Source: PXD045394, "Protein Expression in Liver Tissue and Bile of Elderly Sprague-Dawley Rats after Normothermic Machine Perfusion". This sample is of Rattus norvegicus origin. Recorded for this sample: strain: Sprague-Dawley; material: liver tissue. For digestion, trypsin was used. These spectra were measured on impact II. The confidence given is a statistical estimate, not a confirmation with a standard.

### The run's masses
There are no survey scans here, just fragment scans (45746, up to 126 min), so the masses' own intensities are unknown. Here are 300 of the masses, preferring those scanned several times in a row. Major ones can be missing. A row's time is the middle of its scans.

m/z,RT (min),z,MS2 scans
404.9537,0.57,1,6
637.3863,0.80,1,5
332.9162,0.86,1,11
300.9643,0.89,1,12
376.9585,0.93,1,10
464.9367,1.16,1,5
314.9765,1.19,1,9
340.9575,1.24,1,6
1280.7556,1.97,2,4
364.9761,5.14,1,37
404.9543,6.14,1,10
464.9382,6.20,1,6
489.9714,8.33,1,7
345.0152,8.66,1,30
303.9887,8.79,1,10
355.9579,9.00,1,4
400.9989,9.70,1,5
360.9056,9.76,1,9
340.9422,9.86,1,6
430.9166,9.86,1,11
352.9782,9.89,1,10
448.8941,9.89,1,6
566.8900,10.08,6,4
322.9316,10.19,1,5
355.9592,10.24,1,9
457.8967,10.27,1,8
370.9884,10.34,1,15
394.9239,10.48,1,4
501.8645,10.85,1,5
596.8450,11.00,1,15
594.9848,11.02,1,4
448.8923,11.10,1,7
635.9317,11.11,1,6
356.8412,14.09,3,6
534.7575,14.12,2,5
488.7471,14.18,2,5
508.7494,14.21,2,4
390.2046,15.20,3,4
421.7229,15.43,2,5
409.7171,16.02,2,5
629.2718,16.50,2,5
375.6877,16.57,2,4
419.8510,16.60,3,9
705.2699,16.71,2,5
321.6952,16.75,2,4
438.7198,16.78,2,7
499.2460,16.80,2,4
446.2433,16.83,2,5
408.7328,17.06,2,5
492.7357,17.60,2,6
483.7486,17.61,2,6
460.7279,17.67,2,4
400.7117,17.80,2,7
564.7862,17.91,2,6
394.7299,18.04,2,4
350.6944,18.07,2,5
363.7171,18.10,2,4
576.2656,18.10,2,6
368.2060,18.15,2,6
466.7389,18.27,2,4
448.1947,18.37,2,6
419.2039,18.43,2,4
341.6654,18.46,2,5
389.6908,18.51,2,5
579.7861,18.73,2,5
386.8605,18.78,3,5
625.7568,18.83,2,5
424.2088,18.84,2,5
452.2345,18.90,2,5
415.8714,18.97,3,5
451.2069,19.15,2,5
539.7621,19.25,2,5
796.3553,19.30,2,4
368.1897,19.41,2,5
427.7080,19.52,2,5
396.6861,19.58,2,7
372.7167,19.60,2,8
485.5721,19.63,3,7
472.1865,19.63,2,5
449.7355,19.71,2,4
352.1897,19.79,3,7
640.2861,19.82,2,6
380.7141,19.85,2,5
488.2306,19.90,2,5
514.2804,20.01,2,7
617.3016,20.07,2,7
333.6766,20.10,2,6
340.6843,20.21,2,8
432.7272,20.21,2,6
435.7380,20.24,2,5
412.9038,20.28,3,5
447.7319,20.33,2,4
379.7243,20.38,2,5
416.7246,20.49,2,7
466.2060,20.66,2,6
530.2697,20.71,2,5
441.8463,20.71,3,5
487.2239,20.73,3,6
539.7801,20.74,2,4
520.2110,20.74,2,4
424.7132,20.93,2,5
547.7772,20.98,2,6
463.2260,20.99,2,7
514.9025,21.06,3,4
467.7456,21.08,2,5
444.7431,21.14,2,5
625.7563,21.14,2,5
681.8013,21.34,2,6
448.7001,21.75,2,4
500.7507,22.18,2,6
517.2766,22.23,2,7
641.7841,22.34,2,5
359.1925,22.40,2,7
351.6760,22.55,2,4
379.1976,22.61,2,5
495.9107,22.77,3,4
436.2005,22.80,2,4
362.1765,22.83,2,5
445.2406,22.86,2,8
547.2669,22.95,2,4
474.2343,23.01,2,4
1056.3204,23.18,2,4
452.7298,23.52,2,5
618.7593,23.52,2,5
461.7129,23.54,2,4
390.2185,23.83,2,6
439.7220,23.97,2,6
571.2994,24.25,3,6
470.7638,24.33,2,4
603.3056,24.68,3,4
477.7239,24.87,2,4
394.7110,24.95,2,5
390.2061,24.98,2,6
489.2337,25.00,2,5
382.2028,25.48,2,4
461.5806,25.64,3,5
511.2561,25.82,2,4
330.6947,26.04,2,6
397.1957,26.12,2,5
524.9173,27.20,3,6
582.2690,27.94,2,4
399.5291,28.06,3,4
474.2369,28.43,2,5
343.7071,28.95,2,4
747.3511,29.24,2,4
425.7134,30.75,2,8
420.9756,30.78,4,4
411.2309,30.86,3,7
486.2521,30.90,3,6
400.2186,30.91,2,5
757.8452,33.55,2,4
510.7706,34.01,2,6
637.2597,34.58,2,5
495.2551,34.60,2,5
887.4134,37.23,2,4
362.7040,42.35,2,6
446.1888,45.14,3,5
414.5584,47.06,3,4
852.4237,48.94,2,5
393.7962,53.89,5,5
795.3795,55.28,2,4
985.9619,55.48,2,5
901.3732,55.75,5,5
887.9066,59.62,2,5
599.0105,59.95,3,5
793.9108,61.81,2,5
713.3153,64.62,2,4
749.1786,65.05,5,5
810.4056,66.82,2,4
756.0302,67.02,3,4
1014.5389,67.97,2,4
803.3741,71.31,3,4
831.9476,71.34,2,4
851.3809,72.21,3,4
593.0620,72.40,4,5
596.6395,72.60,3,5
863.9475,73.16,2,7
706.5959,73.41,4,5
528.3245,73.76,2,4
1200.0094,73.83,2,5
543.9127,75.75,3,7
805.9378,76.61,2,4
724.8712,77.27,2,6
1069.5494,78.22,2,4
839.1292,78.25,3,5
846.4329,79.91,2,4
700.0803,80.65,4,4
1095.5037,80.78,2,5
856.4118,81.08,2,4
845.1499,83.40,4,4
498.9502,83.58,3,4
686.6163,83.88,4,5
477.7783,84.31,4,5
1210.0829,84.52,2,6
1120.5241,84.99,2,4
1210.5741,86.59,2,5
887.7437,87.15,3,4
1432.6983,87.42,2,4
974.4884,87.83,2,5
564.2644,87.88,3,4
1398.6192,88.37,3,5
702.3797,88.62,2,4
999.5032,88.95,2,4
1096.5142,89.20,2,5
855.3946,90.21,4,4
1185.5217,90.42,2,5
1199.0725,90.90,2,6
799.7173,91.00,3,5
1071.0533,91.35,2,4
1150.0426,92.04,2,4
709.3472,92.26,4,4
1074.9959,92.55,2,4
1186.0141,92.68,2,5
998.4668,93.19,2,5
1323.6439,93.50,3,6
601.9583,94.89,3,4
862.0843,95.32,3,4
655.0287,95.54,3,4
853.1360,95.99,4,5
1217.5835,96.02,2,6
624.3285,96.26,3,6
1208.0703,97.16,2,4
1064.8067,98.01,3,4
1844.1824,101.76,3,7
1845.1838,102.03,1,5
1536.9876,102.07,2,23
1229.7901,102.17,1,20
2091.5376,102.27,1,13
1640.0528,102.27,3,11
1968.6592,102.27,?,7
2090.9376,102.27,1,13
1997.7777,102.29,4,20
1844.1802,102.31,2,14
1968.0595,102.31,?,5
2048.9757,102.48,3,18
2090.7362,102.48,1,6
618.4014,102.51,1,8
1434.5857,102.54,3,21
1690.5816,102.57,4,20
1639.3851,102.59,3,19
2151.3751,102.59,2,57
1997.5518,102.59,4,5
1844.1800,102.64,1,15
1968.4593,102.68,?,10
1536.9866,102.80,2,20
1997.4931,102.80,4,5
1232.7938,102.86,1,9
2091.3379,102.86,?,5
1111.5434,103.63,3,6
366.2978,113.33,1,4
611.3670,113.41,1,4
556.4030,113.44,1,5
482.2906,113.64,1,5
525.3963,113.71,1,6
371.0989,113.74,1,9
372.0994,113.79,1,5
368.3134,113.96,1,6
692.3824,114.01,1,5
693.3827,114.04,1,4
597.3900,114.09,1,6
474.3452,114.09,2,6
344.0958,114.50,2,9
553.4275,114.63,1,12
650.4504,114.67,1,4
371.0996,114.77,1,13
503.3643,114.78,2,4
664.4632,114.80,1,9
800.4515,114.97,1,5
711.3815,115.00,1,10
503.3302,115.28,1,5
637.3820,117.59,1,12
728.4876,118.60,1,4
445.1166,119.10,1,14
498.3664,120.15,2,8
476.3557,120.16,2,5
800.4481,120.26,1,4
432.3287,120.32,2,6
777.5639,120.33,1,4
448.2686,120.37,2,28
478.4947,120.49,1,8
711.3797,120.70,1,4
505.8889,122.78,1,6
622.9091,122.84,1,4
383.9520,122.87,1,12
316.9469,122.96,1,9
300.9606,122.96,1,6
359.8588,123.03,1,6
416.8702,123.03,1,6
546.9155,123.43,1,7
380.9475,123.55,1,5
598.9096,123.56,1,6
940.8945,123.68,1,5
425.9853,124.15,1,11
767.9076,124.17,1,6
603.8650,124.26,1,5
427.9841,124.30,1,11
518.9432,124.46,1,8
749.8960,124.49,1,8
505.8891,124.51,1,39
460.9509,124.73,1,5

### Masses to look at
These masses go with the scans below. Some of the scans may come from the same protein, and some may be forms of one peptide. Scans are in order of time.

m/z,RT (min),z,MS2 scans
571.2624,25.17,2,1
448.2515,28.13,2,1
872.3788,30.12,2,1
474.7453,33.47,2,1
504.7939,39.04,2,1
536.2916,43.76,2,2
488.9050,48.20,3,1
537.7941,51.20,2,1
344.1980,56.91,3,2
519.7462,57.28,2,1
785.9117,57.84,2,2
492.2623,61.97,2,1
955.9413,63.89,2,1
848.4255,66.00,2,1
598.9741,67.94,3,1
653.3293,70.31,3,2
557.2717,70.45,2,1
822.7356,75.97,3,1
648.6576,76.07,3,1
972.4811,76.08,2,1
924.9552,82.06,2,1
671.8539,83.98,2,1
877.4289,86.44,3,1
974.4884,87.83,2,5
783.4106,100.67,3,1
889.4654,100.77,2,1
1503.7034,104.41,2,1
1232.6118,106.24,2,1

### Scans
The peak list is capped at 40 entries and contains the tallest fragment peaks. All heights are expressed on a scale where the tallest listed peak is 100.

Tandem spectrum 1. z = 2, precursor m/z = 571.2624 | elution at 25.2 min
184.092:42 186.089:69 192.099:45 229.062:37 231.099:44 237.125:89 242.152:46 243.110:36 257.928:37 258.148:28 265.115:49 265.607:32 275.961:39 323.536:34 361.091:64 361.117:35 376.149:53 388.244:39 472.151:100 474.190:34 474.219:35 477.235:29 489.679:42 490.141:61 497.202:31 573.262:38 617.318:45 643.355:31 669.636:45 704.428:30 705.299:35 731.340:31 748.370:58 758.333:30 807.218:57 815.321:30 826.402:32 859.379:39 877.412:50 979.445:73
Proposed sequence: YTEMNDLQK
Probability: 0.80
Assignments: 237.13 a2, 258.15 y2-NH3, 265.12 b2, 361.12 int. MND, 376.15 b3-H2O, 617.32 y5, 731.34 y6-NH3, 748.37 y6, 877.41 y7

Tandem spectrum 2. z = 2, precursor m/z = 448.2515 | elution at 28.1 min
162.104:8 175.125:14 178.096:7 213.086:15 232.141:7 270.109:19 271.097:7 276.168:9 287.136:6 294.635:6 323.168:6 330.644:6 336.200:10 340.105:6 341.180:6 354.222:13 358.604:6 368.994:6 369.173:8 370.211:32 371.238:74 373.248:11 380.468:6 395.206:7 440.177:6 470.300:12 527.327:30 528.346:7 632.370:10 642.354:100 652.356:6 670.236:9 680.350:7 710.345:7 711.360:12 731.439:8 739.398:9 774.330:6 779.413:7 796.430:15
Proposed sequence: VGPDGVPVR
Probability: 0.99
Assignments: 213.09 int. PD, 270.11 int. GPD, 341.18 a4, 369.17 b4, 370.21 y7^2, 371.24 y3, 470.30 y4, 527.33 y5, 642.35 y6, 739.40 y7, 779.41 y8-NH3, 796.43 y8

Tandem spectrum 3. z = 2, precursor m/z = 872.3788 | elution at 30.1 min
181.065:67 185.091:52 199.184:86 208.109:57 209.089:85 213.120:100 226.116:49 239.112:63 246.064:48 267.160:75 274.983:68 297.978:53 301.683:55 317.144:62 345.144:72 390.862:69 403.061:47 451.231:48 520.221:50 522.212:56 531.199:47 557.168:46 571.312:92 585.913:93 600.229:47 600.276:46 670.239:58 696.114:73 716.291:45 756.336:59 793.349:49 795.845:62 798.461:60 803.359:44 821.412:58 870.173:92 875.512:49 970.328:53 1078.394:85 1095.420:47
Proposed sequence: VSMTTNTTDSVSDEEK
Probability: 0.60
Assignments: 520.22 y4, 793.35 y7

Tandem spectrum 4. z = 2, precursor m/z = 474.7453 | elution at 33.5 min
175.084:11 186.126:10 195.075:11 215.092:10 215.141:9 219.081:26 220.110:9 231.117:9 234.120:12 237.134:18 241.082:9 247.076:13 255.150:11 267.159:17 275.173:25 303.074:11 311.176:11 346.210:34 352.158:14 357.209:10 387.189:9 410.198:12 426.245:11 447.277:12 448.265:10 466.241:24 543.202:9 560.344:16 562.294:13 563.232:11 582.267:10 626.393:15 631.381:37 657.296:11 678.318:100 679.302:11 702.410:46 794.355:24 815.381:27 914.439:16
Proposed sequence: DMAALTAAGK
Probability: 0.99
Assignments: 186.13 y2-H2O, 219.08 a2, 247.08 b2, 275.17 y3, 346.21 y4, 560.34 y6, 631.38 y7

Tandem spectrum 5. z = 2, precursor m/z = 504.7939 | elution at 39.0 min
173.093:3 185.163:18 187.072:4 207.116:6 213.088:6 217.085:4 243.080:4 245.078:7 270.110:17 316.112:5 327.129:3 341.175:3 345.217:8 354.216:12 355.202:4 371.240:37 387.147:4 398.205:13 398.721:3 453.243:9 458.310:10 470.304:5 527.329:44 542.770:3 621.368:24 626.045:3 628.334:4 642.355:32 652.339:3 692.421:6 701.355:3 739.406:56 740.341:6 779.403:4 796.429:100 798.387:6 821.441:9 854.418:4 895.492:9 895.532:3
Compared with scan 2, the neutral mass is about 113.08 Da heavier. The peaks in common include that scan's y3, y4, y5, y6, y7 and y8.
Proposed sequence: LVGPDGVPVR
Probability: 0.99
Assignments: 185.16 a2, 213.09 int. PD, 270.11 int. GPD, 327.13 int. GPDG, 354.22 y3-NH3, 371.24 y3, 398.72 y8^2, 470.30 y4, 527.33 y5, 642.36 y6, 739.41 y7, 779.40 y8-NH3, 796.43 y8, 895.49 y9

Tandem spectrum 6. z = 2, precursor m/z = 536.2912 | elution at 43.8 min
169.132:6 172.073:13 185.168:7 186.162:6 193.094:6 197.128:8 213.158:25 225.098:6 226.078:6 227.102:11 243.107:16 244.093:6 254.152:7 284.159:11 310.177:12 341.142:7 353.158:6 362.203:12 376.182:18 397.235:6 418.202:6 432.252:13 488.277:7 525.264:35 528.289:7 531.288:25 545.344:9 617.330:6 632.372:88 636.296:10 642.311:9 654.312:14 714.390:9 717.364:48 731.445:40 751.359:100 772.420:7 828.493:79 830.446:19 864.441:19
Proposed sequence: GGEPVSLGSLR
Probability: 0.99
Assignments: 226.08 b3-H2O, 244.09 b3, 284.16 int. PVS, 341.14 b4, 432.25 y4, 545.34 y5, 632.37 y6, 731.45 y7, 828.49 y8

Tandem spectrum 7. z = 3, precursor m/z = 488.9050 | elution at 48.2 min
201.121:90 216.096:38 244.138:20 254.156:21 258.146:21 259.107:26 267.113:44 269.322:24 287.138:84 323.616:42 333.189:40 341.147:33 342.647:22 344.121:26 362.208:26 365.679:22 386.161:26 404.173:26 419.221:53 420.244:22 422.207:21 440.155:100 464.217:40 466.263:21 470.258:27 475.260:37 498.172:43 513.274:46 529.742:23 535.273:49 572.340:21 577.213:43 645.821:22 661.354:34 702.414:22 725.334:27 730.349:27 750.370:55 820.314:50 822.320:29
Proposed sequence: (ac)-MEHHWGLITGNK
Probability: 0.90
Assignments: 258.15 y5-NH3^2, 419.22 y4, 440.16 b3, 513.27 y9^2, 577.21 b4, 702.41 y7, 820.31 b6

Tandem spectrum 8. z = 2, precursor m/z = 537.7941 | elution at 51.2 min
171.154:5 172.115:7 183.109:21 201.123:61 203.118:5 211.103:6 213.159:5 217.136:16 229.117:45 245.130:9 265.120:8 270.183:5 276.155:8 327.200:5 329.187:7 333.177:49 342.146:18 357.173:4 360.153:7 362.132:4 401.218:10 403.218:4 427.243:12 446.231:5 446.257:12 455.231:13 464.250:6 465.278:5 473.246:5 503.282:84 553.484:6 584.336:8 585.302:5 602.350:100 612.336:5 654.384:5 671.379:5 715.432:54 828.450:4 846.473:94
Proposed sequence: EVMIVGIGEK
Probability: 0.99
Assignments: 201.12 a2, 213.16 int. IV, 217.14 int. MI-CO, 229.12 b2, 245.13 int. MI, 276.16 y2, 327.20 int. VGIG, 333.18 y3, 342.15 b3-H2O, 357.17 int. GIGE, 360.15 b3, 401.22 int. MIVG, 446.26 y4, 455.23 b4-H2O, 473.25 b4, 503.28 y5, 584.34 y6-H2O, 602.35 y6, 715.43 y7, 828.45 y8-H2O, 846.47 y8

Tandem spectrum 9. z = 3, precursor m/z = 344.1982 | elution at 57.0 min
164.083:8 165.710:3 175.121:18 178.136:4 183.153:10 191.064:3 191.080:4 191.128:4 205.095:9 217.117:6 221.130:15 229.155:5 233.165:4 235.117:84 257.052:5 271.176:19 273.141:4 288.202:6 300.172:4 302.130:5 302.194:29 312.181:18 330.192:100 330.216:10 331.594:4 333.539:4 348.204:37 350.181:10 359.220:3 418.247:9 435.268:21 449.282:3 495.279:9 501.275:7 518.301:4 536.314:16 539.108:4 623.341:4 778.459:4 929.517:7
Proposed sequence: HPLFTFLR
Probability: 0.99
Assignments: 175.12 y1, 235.12 b2, 271.18 y2-NH3, 288.20 y2, 330.19 b3-H2O, 348.20 b3, 418.25 y3-NH3, 435.27 y3, 495.28 b4, 518.30 y4-H2O, 536.31 y4, 778.46 y6-H2O

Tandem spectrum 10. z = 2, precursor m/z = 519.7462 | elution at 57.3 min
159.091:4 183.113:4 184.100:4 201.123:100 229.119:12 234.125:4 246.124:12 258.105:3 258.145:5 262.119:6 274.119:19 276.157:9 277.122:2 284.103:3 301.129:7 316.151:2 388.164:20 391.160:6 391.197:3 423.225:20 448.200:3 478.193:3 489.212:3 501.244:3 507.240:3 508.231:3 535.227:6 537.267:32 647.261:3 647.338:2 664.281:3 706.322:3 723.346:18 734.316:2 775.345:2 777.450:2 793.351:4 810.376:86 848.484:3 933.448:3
Proposed sequence: DISWNFEK
Probability: 0.99
Assignments: 159.09 imm(W), 201.12 a2, 229.12 b2, 234.13 int. NF-CO, 246.12 int. SW-CO, 258.15 y2-H2O, 262.12 int. NF, 274.12 int. SW, 276.16 y2, 301.13 int. WN, 316.15 b3, 388.16 int. SWN, 391.16 int. NFE, 423.23 y3, 448.20 int. WNF, 501.24 int. ISWN, 535.23 int. SWNF, 537.27 y4, 706.32 y5-NH3, 723.35 y5, 793.35 y6-NH3, 810.38 y6

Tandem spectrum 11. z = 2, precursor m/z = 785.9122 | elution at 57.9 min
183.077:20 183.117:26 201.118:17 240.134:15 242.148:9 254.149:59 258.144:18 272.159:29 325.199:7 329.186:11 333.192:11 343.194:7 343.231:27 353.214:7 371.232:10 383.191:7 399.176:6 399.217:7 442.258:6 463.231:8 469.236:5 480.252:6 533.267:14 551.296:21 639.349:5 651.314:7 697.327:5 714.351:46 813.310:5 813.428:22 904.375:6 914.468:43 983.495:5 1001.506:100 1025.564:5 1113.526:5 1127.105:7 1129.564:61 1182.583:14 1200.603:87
Proposed sequence: LSAVAQSTVYAFSAR
Probability: 0.99
Assignments: 240.13 int. SAV-H2O, 242.15 int. AVA, 254.15 b3-H2O, 258.14 int. SAV, 272.16 b3, 333.19 y3, 353.21 b4-H2O, 371.23 b4, 442.26 b5, 463.23 y4-NH3, 480.25 y4, 551.30 y5, 639.35 b7-H2O, 697.33 y6-NH3, 714.35 y6, 813.43 y7, 914.47 y8, 983.50 y9-H2O, 1001.51 y9, 1129.56 y10, 1182.58 y11-H2O, 1200.60 y11

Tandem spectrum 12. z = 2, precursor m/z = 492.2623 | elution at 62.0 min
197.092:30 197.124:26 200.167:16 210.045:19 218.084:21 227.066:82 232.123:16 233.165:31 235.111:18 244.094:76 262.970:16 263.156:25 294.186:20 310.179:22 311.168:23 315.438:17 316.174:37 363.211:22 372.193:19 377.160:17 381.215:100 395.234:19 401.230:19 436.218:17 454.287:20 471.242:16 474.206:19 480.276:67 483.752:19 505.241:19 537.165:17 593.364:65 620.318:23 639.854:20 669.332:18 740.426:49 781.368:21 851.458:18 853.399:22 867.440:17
Proposed sequence: DQFLVSFK
Probability: 0.99
Assignments: 227.07 b2-NH3, 244.09 b2, 294.19 y2, 381.22 y3, 480.28 y4, 483.75 precursor-NH3^2, 593.36 y5, 740.43 y6, 851.46 y7-NH3

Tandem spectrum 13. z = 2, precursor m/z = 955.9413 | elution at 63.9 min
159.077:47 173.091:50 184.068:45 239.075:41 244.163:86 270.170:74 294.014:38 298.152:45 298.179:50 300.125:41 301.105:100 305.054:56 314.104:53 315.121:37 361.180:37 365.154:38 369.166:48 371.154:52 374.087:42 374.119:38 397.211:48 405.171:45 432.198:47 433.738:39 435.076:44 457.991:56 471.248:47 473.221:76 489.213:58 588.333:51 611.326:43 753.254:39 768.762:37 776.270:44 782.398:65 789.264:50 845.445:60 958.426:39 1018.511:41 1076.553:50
Proposed sequence: YSNEVQDMVLSNAVADR
Probability: 0.60
Assignments: 361.18 y3, 845.45 y8

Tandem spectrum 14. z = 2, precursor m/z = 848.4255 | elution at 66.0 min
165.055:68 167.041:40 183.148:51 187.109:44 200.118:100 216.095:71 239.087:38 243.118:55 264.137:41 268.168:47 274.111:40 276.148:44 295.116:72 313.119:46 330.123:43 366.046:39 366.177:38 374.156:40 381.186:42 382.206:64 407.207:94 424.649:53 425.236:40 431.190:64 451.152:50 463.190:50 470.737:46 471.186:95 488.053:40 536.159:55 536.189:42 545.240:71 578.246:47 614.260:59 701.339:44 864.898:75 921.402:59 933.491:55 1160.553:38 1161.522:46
Proposed sequence: RPGGGFEPNFTLFEK
Probability: 0.45
Assignments: 701.34 b7, 1160.55 b11

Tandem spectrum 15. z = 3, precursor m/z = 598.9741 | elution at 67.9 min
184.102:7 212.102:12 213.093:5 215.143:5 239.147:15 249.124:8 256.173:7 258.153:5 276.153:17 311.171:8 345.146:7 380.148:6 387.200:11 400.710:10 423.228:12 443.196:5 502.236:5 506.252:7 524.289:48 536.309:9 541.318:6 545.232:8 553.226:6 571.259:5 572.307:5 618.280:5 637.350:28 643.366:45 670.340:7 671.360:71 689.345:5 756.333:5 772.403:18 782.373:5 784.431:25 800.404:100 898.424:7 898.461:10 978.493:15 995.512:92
Proposed sequence: VRPGGGFEPNFTLFEK
Probability: 0.99
Assignments: 212.10 int. PN, 239.15 b2-NH3, 249.12 int. FT, 256.17 b2, 276.15 y2, 400.71 b8^2, 423.23 y3, 506.25 b10^2, 524.29 b6, 536.31 y4, 545.23 int. PGGGFE, 637.35 y5, 643.37 a7, 671.36 b7, 772.40 a8, 784.43 y6, 800.40 b8, 898.46 y7, 978.49 y8-NH3, 995.51 y8

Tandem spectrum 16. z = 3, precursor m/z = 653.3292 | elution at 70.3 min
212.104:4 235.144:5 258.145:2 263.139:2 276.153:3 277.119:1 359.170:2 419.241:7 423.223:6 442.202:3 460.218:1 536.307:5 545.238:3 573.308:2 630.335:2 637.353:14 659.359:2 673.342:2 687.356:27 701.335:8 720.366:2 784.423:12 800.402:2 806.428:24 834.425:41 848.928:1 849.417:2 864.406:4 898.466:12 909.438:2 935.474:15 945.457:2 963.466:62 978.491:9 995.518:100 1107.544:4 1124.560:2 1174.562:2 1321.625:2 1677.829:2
Compared with scan 15, this peptide measures about 163.07 Da heavier. Shared peaks include that scan's y2, y3, y4, y5, y6, y7 and y8. Moved by the same mass: scan 15's b2 to 419.24 (b3 here), b6 to 687.36 (b7 here), b7 to 834.43 (b8 here), b8 to 963.47 (b9 here).
Proposed sequence: YVRPGGGFEPNFTLFEK
Probability: 0.99
Assignments: 212.10 int. PN, 235.14 a2, 258.15 y2-H2O, 263.14 b2, 276.15 y2, 277.12 int. FE, 359.17 int. PNF, 419.24 b3, 423.22 y3, 460.22 int. PNFT, 536.31 y4, 545.24 int. PGGGFE, 573.31 b5, 630.34 b6, 637.35 y5, 659.36 a7, 687.36 b7, 720.37 int. PNFTLF, 784.42 y6, 806.43 a8, 834.43 b8, 898.47 y7, 935.47 a9, 945.46 b9-H2O, 963.47 b9, 978.49 y8-NH3, 995.52 y8, 1107.54 y9-NH3, 1124.56 y9, 1174.56 b11, 1321.63 b12, 1677.83 y15-H2O

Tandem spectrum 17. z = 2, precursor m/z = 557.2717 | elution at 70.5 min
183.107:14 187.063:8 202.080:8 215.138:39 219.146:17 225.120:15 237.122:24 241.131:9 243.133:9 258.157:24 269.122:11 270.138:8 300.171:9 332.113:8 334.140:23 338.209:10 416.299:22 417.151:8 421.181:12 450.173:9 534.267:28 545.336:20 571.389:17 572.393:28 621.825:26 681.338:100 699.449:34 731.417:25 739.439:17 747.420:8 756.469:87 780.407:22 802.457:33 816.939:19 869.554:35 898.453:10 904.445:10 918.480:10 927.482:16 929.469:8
Proposed sequence: GEFVFLMDR
Probability: 0.99
Assignments: 334.14 b3, 421.18 y3, 534.27 y4, 681.34 y5, 780.41 y6, 927.48 y7

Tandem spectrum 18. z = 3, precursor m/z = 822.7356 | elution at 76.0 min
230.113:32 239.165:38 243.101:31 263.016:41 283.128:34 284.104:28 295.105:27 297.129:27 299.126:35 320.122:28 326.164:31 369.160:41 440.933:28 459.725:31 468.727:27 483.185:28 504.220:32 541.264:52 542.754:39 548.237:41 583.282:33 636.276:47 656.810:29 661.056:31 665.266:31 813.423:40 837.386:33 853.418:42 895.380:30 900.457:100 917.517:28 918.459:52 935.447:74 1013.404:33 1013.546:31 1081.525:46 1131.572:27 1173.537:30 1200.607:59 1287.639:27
Proposed sequence: VTLHDQGTTQWADLSSQFYLR
Probability: 0.60
Assignments: 468.73 b9-NH3^2, 541.26 b10^2, 813.42 y6, 900.46 y7, 935.45 b9-H2O, 1013.55 y8, 1081.53 b10

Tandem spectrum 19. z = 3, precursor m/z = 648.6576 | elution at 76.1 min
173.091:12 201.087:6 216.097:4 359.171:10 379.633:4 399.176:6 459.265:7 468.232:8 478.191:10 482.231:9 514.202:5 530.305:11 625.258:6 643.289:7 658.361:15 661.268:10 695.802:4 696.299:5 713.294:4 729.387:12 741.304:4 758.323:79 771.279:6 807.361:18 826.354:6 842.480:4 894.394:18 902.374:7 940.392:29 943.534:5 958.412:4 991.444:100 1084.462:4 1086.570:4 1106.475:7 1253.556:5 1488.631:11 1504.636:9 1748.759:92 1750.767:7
Proposed sequence: NEEDATELVTLAQAVNAR
Probability: 0.90
Assignments: 216.10 a2, 459.27 y4, 530.31 y5, 658.36 y6, 729.39 y7, 771.28 b7-H2O, 842.48 y8, 902.37 b8, 943.53 y9, 1084.46 b10-H2O

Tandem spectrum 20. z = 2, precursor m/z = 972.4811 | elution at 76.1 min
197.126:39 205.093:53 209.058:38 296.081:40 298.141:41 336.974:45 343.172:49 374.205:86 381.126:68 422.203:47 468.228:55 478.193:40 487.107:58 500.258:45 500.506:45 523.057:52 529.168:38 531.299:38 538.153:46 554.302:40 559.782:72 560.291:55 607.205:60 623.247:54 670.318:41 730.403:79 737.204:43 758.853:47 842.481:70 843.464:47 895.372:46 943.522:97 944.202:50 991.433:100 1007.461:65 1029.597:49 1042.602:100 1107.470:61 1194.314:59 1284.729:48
Proposed sequence: NEEDATELVTLAQAVNAR
Probability: 0.60
Assignments: 343.17 y3-NH3, 842.48 y8, 943.52 y9, 1042.60 y10, 1284.73 y12

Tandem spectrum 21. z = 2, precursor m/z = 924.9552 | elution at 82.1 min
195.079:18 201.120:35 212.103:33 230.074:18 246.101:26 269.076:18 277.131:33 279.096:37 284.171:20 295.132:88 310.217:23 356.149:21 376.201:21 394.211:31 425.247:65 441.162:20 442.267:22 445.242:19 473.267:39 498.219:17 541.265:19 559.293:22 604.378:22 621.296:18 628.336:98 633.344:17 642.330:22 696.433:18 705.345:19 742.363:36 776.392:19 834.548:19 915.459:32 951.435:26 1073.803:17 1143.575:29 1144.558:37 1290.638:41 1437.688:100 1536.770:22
Proposed sequence: NPTVFFDITADGEPLGR
Probability: 0.90
Assignments: 195.08 b2-NH3, 212.10 b2, 394.21 b4-H2O, 425.25 y4-NH3, 445.24 int. PTVF, 559.29 b5, 628.34 y6, 915.46 y9, 1143.58 y11, 1290.64 y12, 1437.69 y13, 1536.77 y14

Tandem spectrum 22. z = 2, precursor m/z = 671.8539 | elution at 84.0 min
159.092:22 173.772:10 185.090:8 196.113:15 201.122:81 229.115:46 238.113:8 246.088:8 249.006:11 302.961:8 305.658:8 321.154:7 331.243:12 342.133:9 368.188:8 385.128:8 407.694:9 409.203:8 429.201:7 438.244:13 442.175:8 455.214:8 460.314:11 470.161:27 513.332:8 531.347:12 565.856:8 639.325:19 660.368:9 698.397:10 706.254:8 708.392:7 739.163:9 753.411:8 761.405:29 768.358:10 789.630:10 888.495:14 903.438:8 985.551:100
Proposed sequence: DIEPDIEALLSK
Probability: 0.60
Assignments: 201.12 a2, 229.12 b2, 455.21 b4, 460.31 y4, 513.33 y5-H2O, 531.35 y5, 888.50 y8, 985.55 y9

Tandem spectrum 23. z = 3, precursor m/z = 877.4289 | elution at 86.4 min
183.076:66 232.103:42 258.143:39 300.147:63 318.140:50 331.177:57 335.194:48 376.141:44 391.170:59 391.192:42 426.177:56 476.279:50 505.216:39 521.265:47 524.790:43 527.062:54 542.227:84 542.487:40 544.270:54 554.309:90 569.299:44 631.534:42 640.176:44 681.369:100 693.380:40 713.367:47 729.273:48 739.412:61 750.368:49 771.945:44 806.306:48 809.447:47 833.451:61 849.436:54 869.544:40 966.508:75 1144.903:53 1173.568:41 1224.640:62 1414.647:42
Proposed sequence: not identified

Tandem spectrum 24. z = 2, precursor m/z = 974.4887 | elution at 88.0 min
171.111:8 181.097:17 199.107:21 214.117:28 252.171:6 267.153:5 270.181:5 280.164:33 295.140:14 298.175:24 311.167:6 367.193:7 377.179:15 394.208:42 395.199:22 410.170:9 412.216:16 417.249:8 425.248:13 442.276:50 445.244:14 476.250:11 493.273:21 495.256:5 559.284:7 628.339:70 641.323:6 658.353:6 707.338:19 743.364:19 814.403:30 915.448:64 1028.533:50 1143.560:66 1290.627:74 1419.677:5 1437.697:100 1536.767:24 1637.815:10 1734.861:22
Against scan 21, this peptide measures about 99.07 Da heavier. Recurring here: scan 21's y6, y9, y11, y12, y13 and y14. Shifted by that mass: that scan's b2 to 311.17 (b3 here), b5 to 658.35 (b6 here).
Proposed sequence: VNPTVFFDITADGEPLGR
Probability: 0.99
Assignments: 171.11 int. LG, 181.10 int. PT-H2O, 199.11 int. PT, 214.12 b2, 280.16 int. PTV-H2O, 298.18 int. PTV, 311.17 b3, 394.21 b4-H2O, 410.17 int. FFD, 412.22 b4, 425.25 y4-NH3, 442.28 y4, 445.24 int. PTVF, 493.27 b5-H2O, 495.26 int. TVFF, 628.34 y6, 641.32 b6-NH3, 658.35 b6, 707.34 int. PTVFFD, 743.36 y7, 814.40 y8, 915.45 y9, 1028.53 y10, 1143.56 y11, 1290.63 y12, 1419.68 y13-H2O, 1437.70 y13, 1536.77 y14, 1637.82 y15, 1734.86 y16

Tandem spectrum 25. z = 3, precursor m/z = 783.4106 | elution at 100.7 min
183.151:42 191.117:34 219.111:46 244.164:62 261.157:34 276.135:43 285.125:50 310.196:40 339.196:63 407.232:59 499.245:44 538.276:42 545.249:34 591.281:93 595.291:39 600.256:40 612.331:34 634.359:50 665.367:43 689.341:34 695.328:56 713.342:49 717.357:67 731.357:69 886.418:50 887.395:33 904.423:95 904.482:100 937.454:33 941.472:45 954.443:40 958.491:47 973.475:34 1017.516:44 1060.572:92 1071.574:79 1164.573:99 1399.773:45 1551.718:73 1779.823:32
Proposed sequence: AFGENVVLQLIFLQNANGSWK
Probability: 0.90
Assignments: 191.12 a2, 219.11 b2, 276.14 b3, 591.28 y5, 717.36 b7, 886.42 y8-H2O, 887.40 y8-NH3, 904.42 y8, 941.47 b9-NH3, 958.49 b9, 1017.52 y9, 1071.57 b10, 1164.57 y10

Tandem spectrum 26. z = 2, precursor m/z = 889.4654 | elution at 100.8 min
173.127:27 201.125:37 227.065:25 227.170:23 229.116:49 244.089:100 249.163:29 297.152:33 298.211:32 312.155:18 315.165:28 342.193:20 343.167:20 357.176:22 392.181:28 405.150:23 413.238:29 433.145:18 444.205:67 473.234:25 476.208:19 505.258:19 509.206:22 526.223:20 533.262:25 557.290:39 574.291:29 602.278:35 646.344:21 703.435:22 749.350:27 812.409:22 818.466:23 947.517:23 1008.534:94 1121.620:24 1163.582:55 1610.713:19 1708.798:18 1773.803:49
Proposed sequence: ENVNSLLPVFEEFLK
Probability: 0.90
Assignments: 227.07 b2-NH3, 244.09 b2, 315.17 a3, 343.17 b3, 473.23 int. PVFE, 526.22 b5-H2O, 602.28 int. PVFEE, 749.35 int. PVFEEF, 812.41 y6, 1008.53 y8, 1121.62 y9

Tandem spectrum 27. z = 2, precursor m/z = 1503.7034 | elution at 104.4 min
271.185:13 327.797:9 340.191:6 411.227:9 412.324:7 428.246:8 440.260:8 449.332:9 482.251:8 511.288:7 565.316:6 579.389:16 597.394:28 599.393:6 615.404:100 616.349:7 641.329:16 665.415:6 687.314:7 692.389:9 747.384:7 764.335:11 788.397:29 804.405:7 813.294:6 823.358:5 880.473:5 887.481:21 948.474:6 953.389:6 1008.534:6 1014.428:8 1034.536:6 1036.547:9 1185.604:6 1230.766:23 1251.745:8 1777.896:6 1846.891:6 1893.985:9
Proposed sequence: VPIEAMFVFPMDEDSAVYSFEALVDGK
Probability: 0.60
Assignments: 641.33 b6, 788.40 b7, 887.48 b8, 948.47 y9-NH3, 1034.54 b9

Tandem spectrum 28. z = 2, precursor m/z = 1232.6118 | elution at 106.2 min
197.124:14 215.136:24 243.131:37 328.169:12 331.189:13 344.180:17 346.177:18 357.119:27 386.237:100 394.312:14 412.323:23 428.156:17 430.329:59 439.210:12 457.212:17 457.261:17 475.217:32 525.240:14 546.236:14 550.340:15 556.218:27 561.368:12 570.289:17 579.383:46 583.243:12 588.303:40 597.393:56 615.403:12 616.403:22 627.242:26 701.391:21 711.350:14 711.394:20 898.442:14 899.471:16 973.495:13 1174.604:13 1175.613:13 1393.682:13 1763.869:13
Proposed sequence: LEITMLSQGVSMLYSFFMPAAK
Probability: 0.90
Assignments: 215.14 a2, 243.13 b2, 328.17 int. ITM-H2O, 344.18 int. EIT, 346.18 int. ITM, 386.24 y4, 457.26 b4, 475.22 int. EITM, 570.29 b5-H2O, 588.30 b5, 701.39 b6, 898.44 y8, 973.50 b9, 1174.60 y10, 1175.61 y10+i, 1763.87 y16

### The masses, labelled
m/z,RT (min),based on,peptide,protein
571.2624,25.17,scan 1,YTEMNDLQK (uncertain),"Gpx1, if the peptide is right"
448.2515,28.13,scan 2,VGPDGVPVR,Gpx1
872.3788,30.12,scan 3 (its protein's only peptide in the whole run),VSMTTNTTDSVSDEEK (uncertain),"Birc6, if the peptide is right (rests on one peptide)"
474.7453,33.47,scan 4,DMAALTAAGK,Atp5f1c
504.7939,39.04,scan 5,LVGPDGVPVR,Gpx1
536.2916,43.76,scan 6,GGEPVSLGSLR,Gpx1
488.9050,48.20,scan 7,(ac)-MEHHWGLITGNK,Vwa5a
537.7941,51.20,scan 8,EVMIVGIGEK,Atp5f1c
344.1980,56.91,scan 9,HPLFTFLR,Gpx1
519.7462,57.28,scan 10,DISWNFEK,Gpx1
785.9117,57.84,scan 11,LSAVAQSTVYAFSAR,Gpx1
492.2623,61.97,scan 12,DQFLVSFK,Atp5f1c
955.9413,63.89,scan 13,YSNEVQDMVLSNAVADR (uncertain),"Gcn1, if the peptide is right"
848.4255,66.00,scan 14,RPGGGFEPNFTLFEK (only a guess),"Gpx1, if the peptide is right"
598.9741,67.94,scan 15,VRPGGGFEPNFTLFEK,Gpx1
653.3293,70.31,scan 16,YVRPGGGFEPNFTLFEK,Gpx1
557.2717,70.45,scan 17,GEFVFLMDR,Vwa5a
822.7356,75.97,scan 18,VTLHDQGTTQWADLSSQFYLR (uncertain),"Uba1, if the peptide is right"
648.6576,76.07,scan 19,NEEDATELVTLAQAVNAR,Uba1
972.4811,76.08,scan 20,NEEDATELVTLAQAVNAR (uncertain),"Uba1, if the peptide is right"
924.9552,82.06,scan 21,NPTVFFDITADGEPLGR,Ppia
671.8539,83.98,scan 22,DIEPDIEALLSK (uncertain),"Gpx1, if the peptide is right"
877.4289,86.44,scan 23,no label,-
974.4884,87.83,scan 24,VNPTVFFDITADGEPLGR,Ppia
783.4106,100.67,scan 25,AFGENVVLQLIFLQNANGSWK,Vwa5a
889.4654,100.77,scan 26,ENVNSLLPVFEEFLK,Gcn1
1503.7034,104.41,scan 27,VPIEAMFVFPMDEDSAVYSFEALVDGK (uncertain),"Vwa5a, if the peptide is right"
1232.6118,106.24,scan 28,LEITMLSQGVSMLYSFFMPAAK,Uba1

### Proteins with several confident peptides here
- Scans 2, 5, 6, 9, 10, 11, 15 and 16: 8 peptides of Glutathione peroxidase 1 (Gpx1, P04041). These scans cover residues 6-20, 24-34, 96-112, 121-128, 157-164 and 166-175 of its 201 residues. Scans 1, 14 and 22 may belong here too.
- Scans 4, 8 and 12: 3 peptides of ATP synthase F(1) complex subunit gamma, mitochondrial (Atp5f1c, P35435). These scans cover residues 92-111 and 122-129 of its 273 residues.
- Scans 7, 17 and 25: 3 peptides of von Willebrand factor A domain-containing protein 5A (Vwa5a, Q75WE7). These scans cover residues 1-12, 280-288 and 685-705 of its 822 residues. Scan 27 may belong here too.
- Scans 19 and 28: 2 peptides of Ubiquitin-like modifier-activating enzyme 1 (Uba1, Q5U300). These scans cover residues 351-368 and 985-1006 of its 1058 residues. Scans 18 and 20 may belong here too.
- Scans 21 and 24: 2 peptides of Peptidyl-prolyl cis-trans isomerase A (Ppia, P10111). These scans cover residues 2-19 of its 164 residues.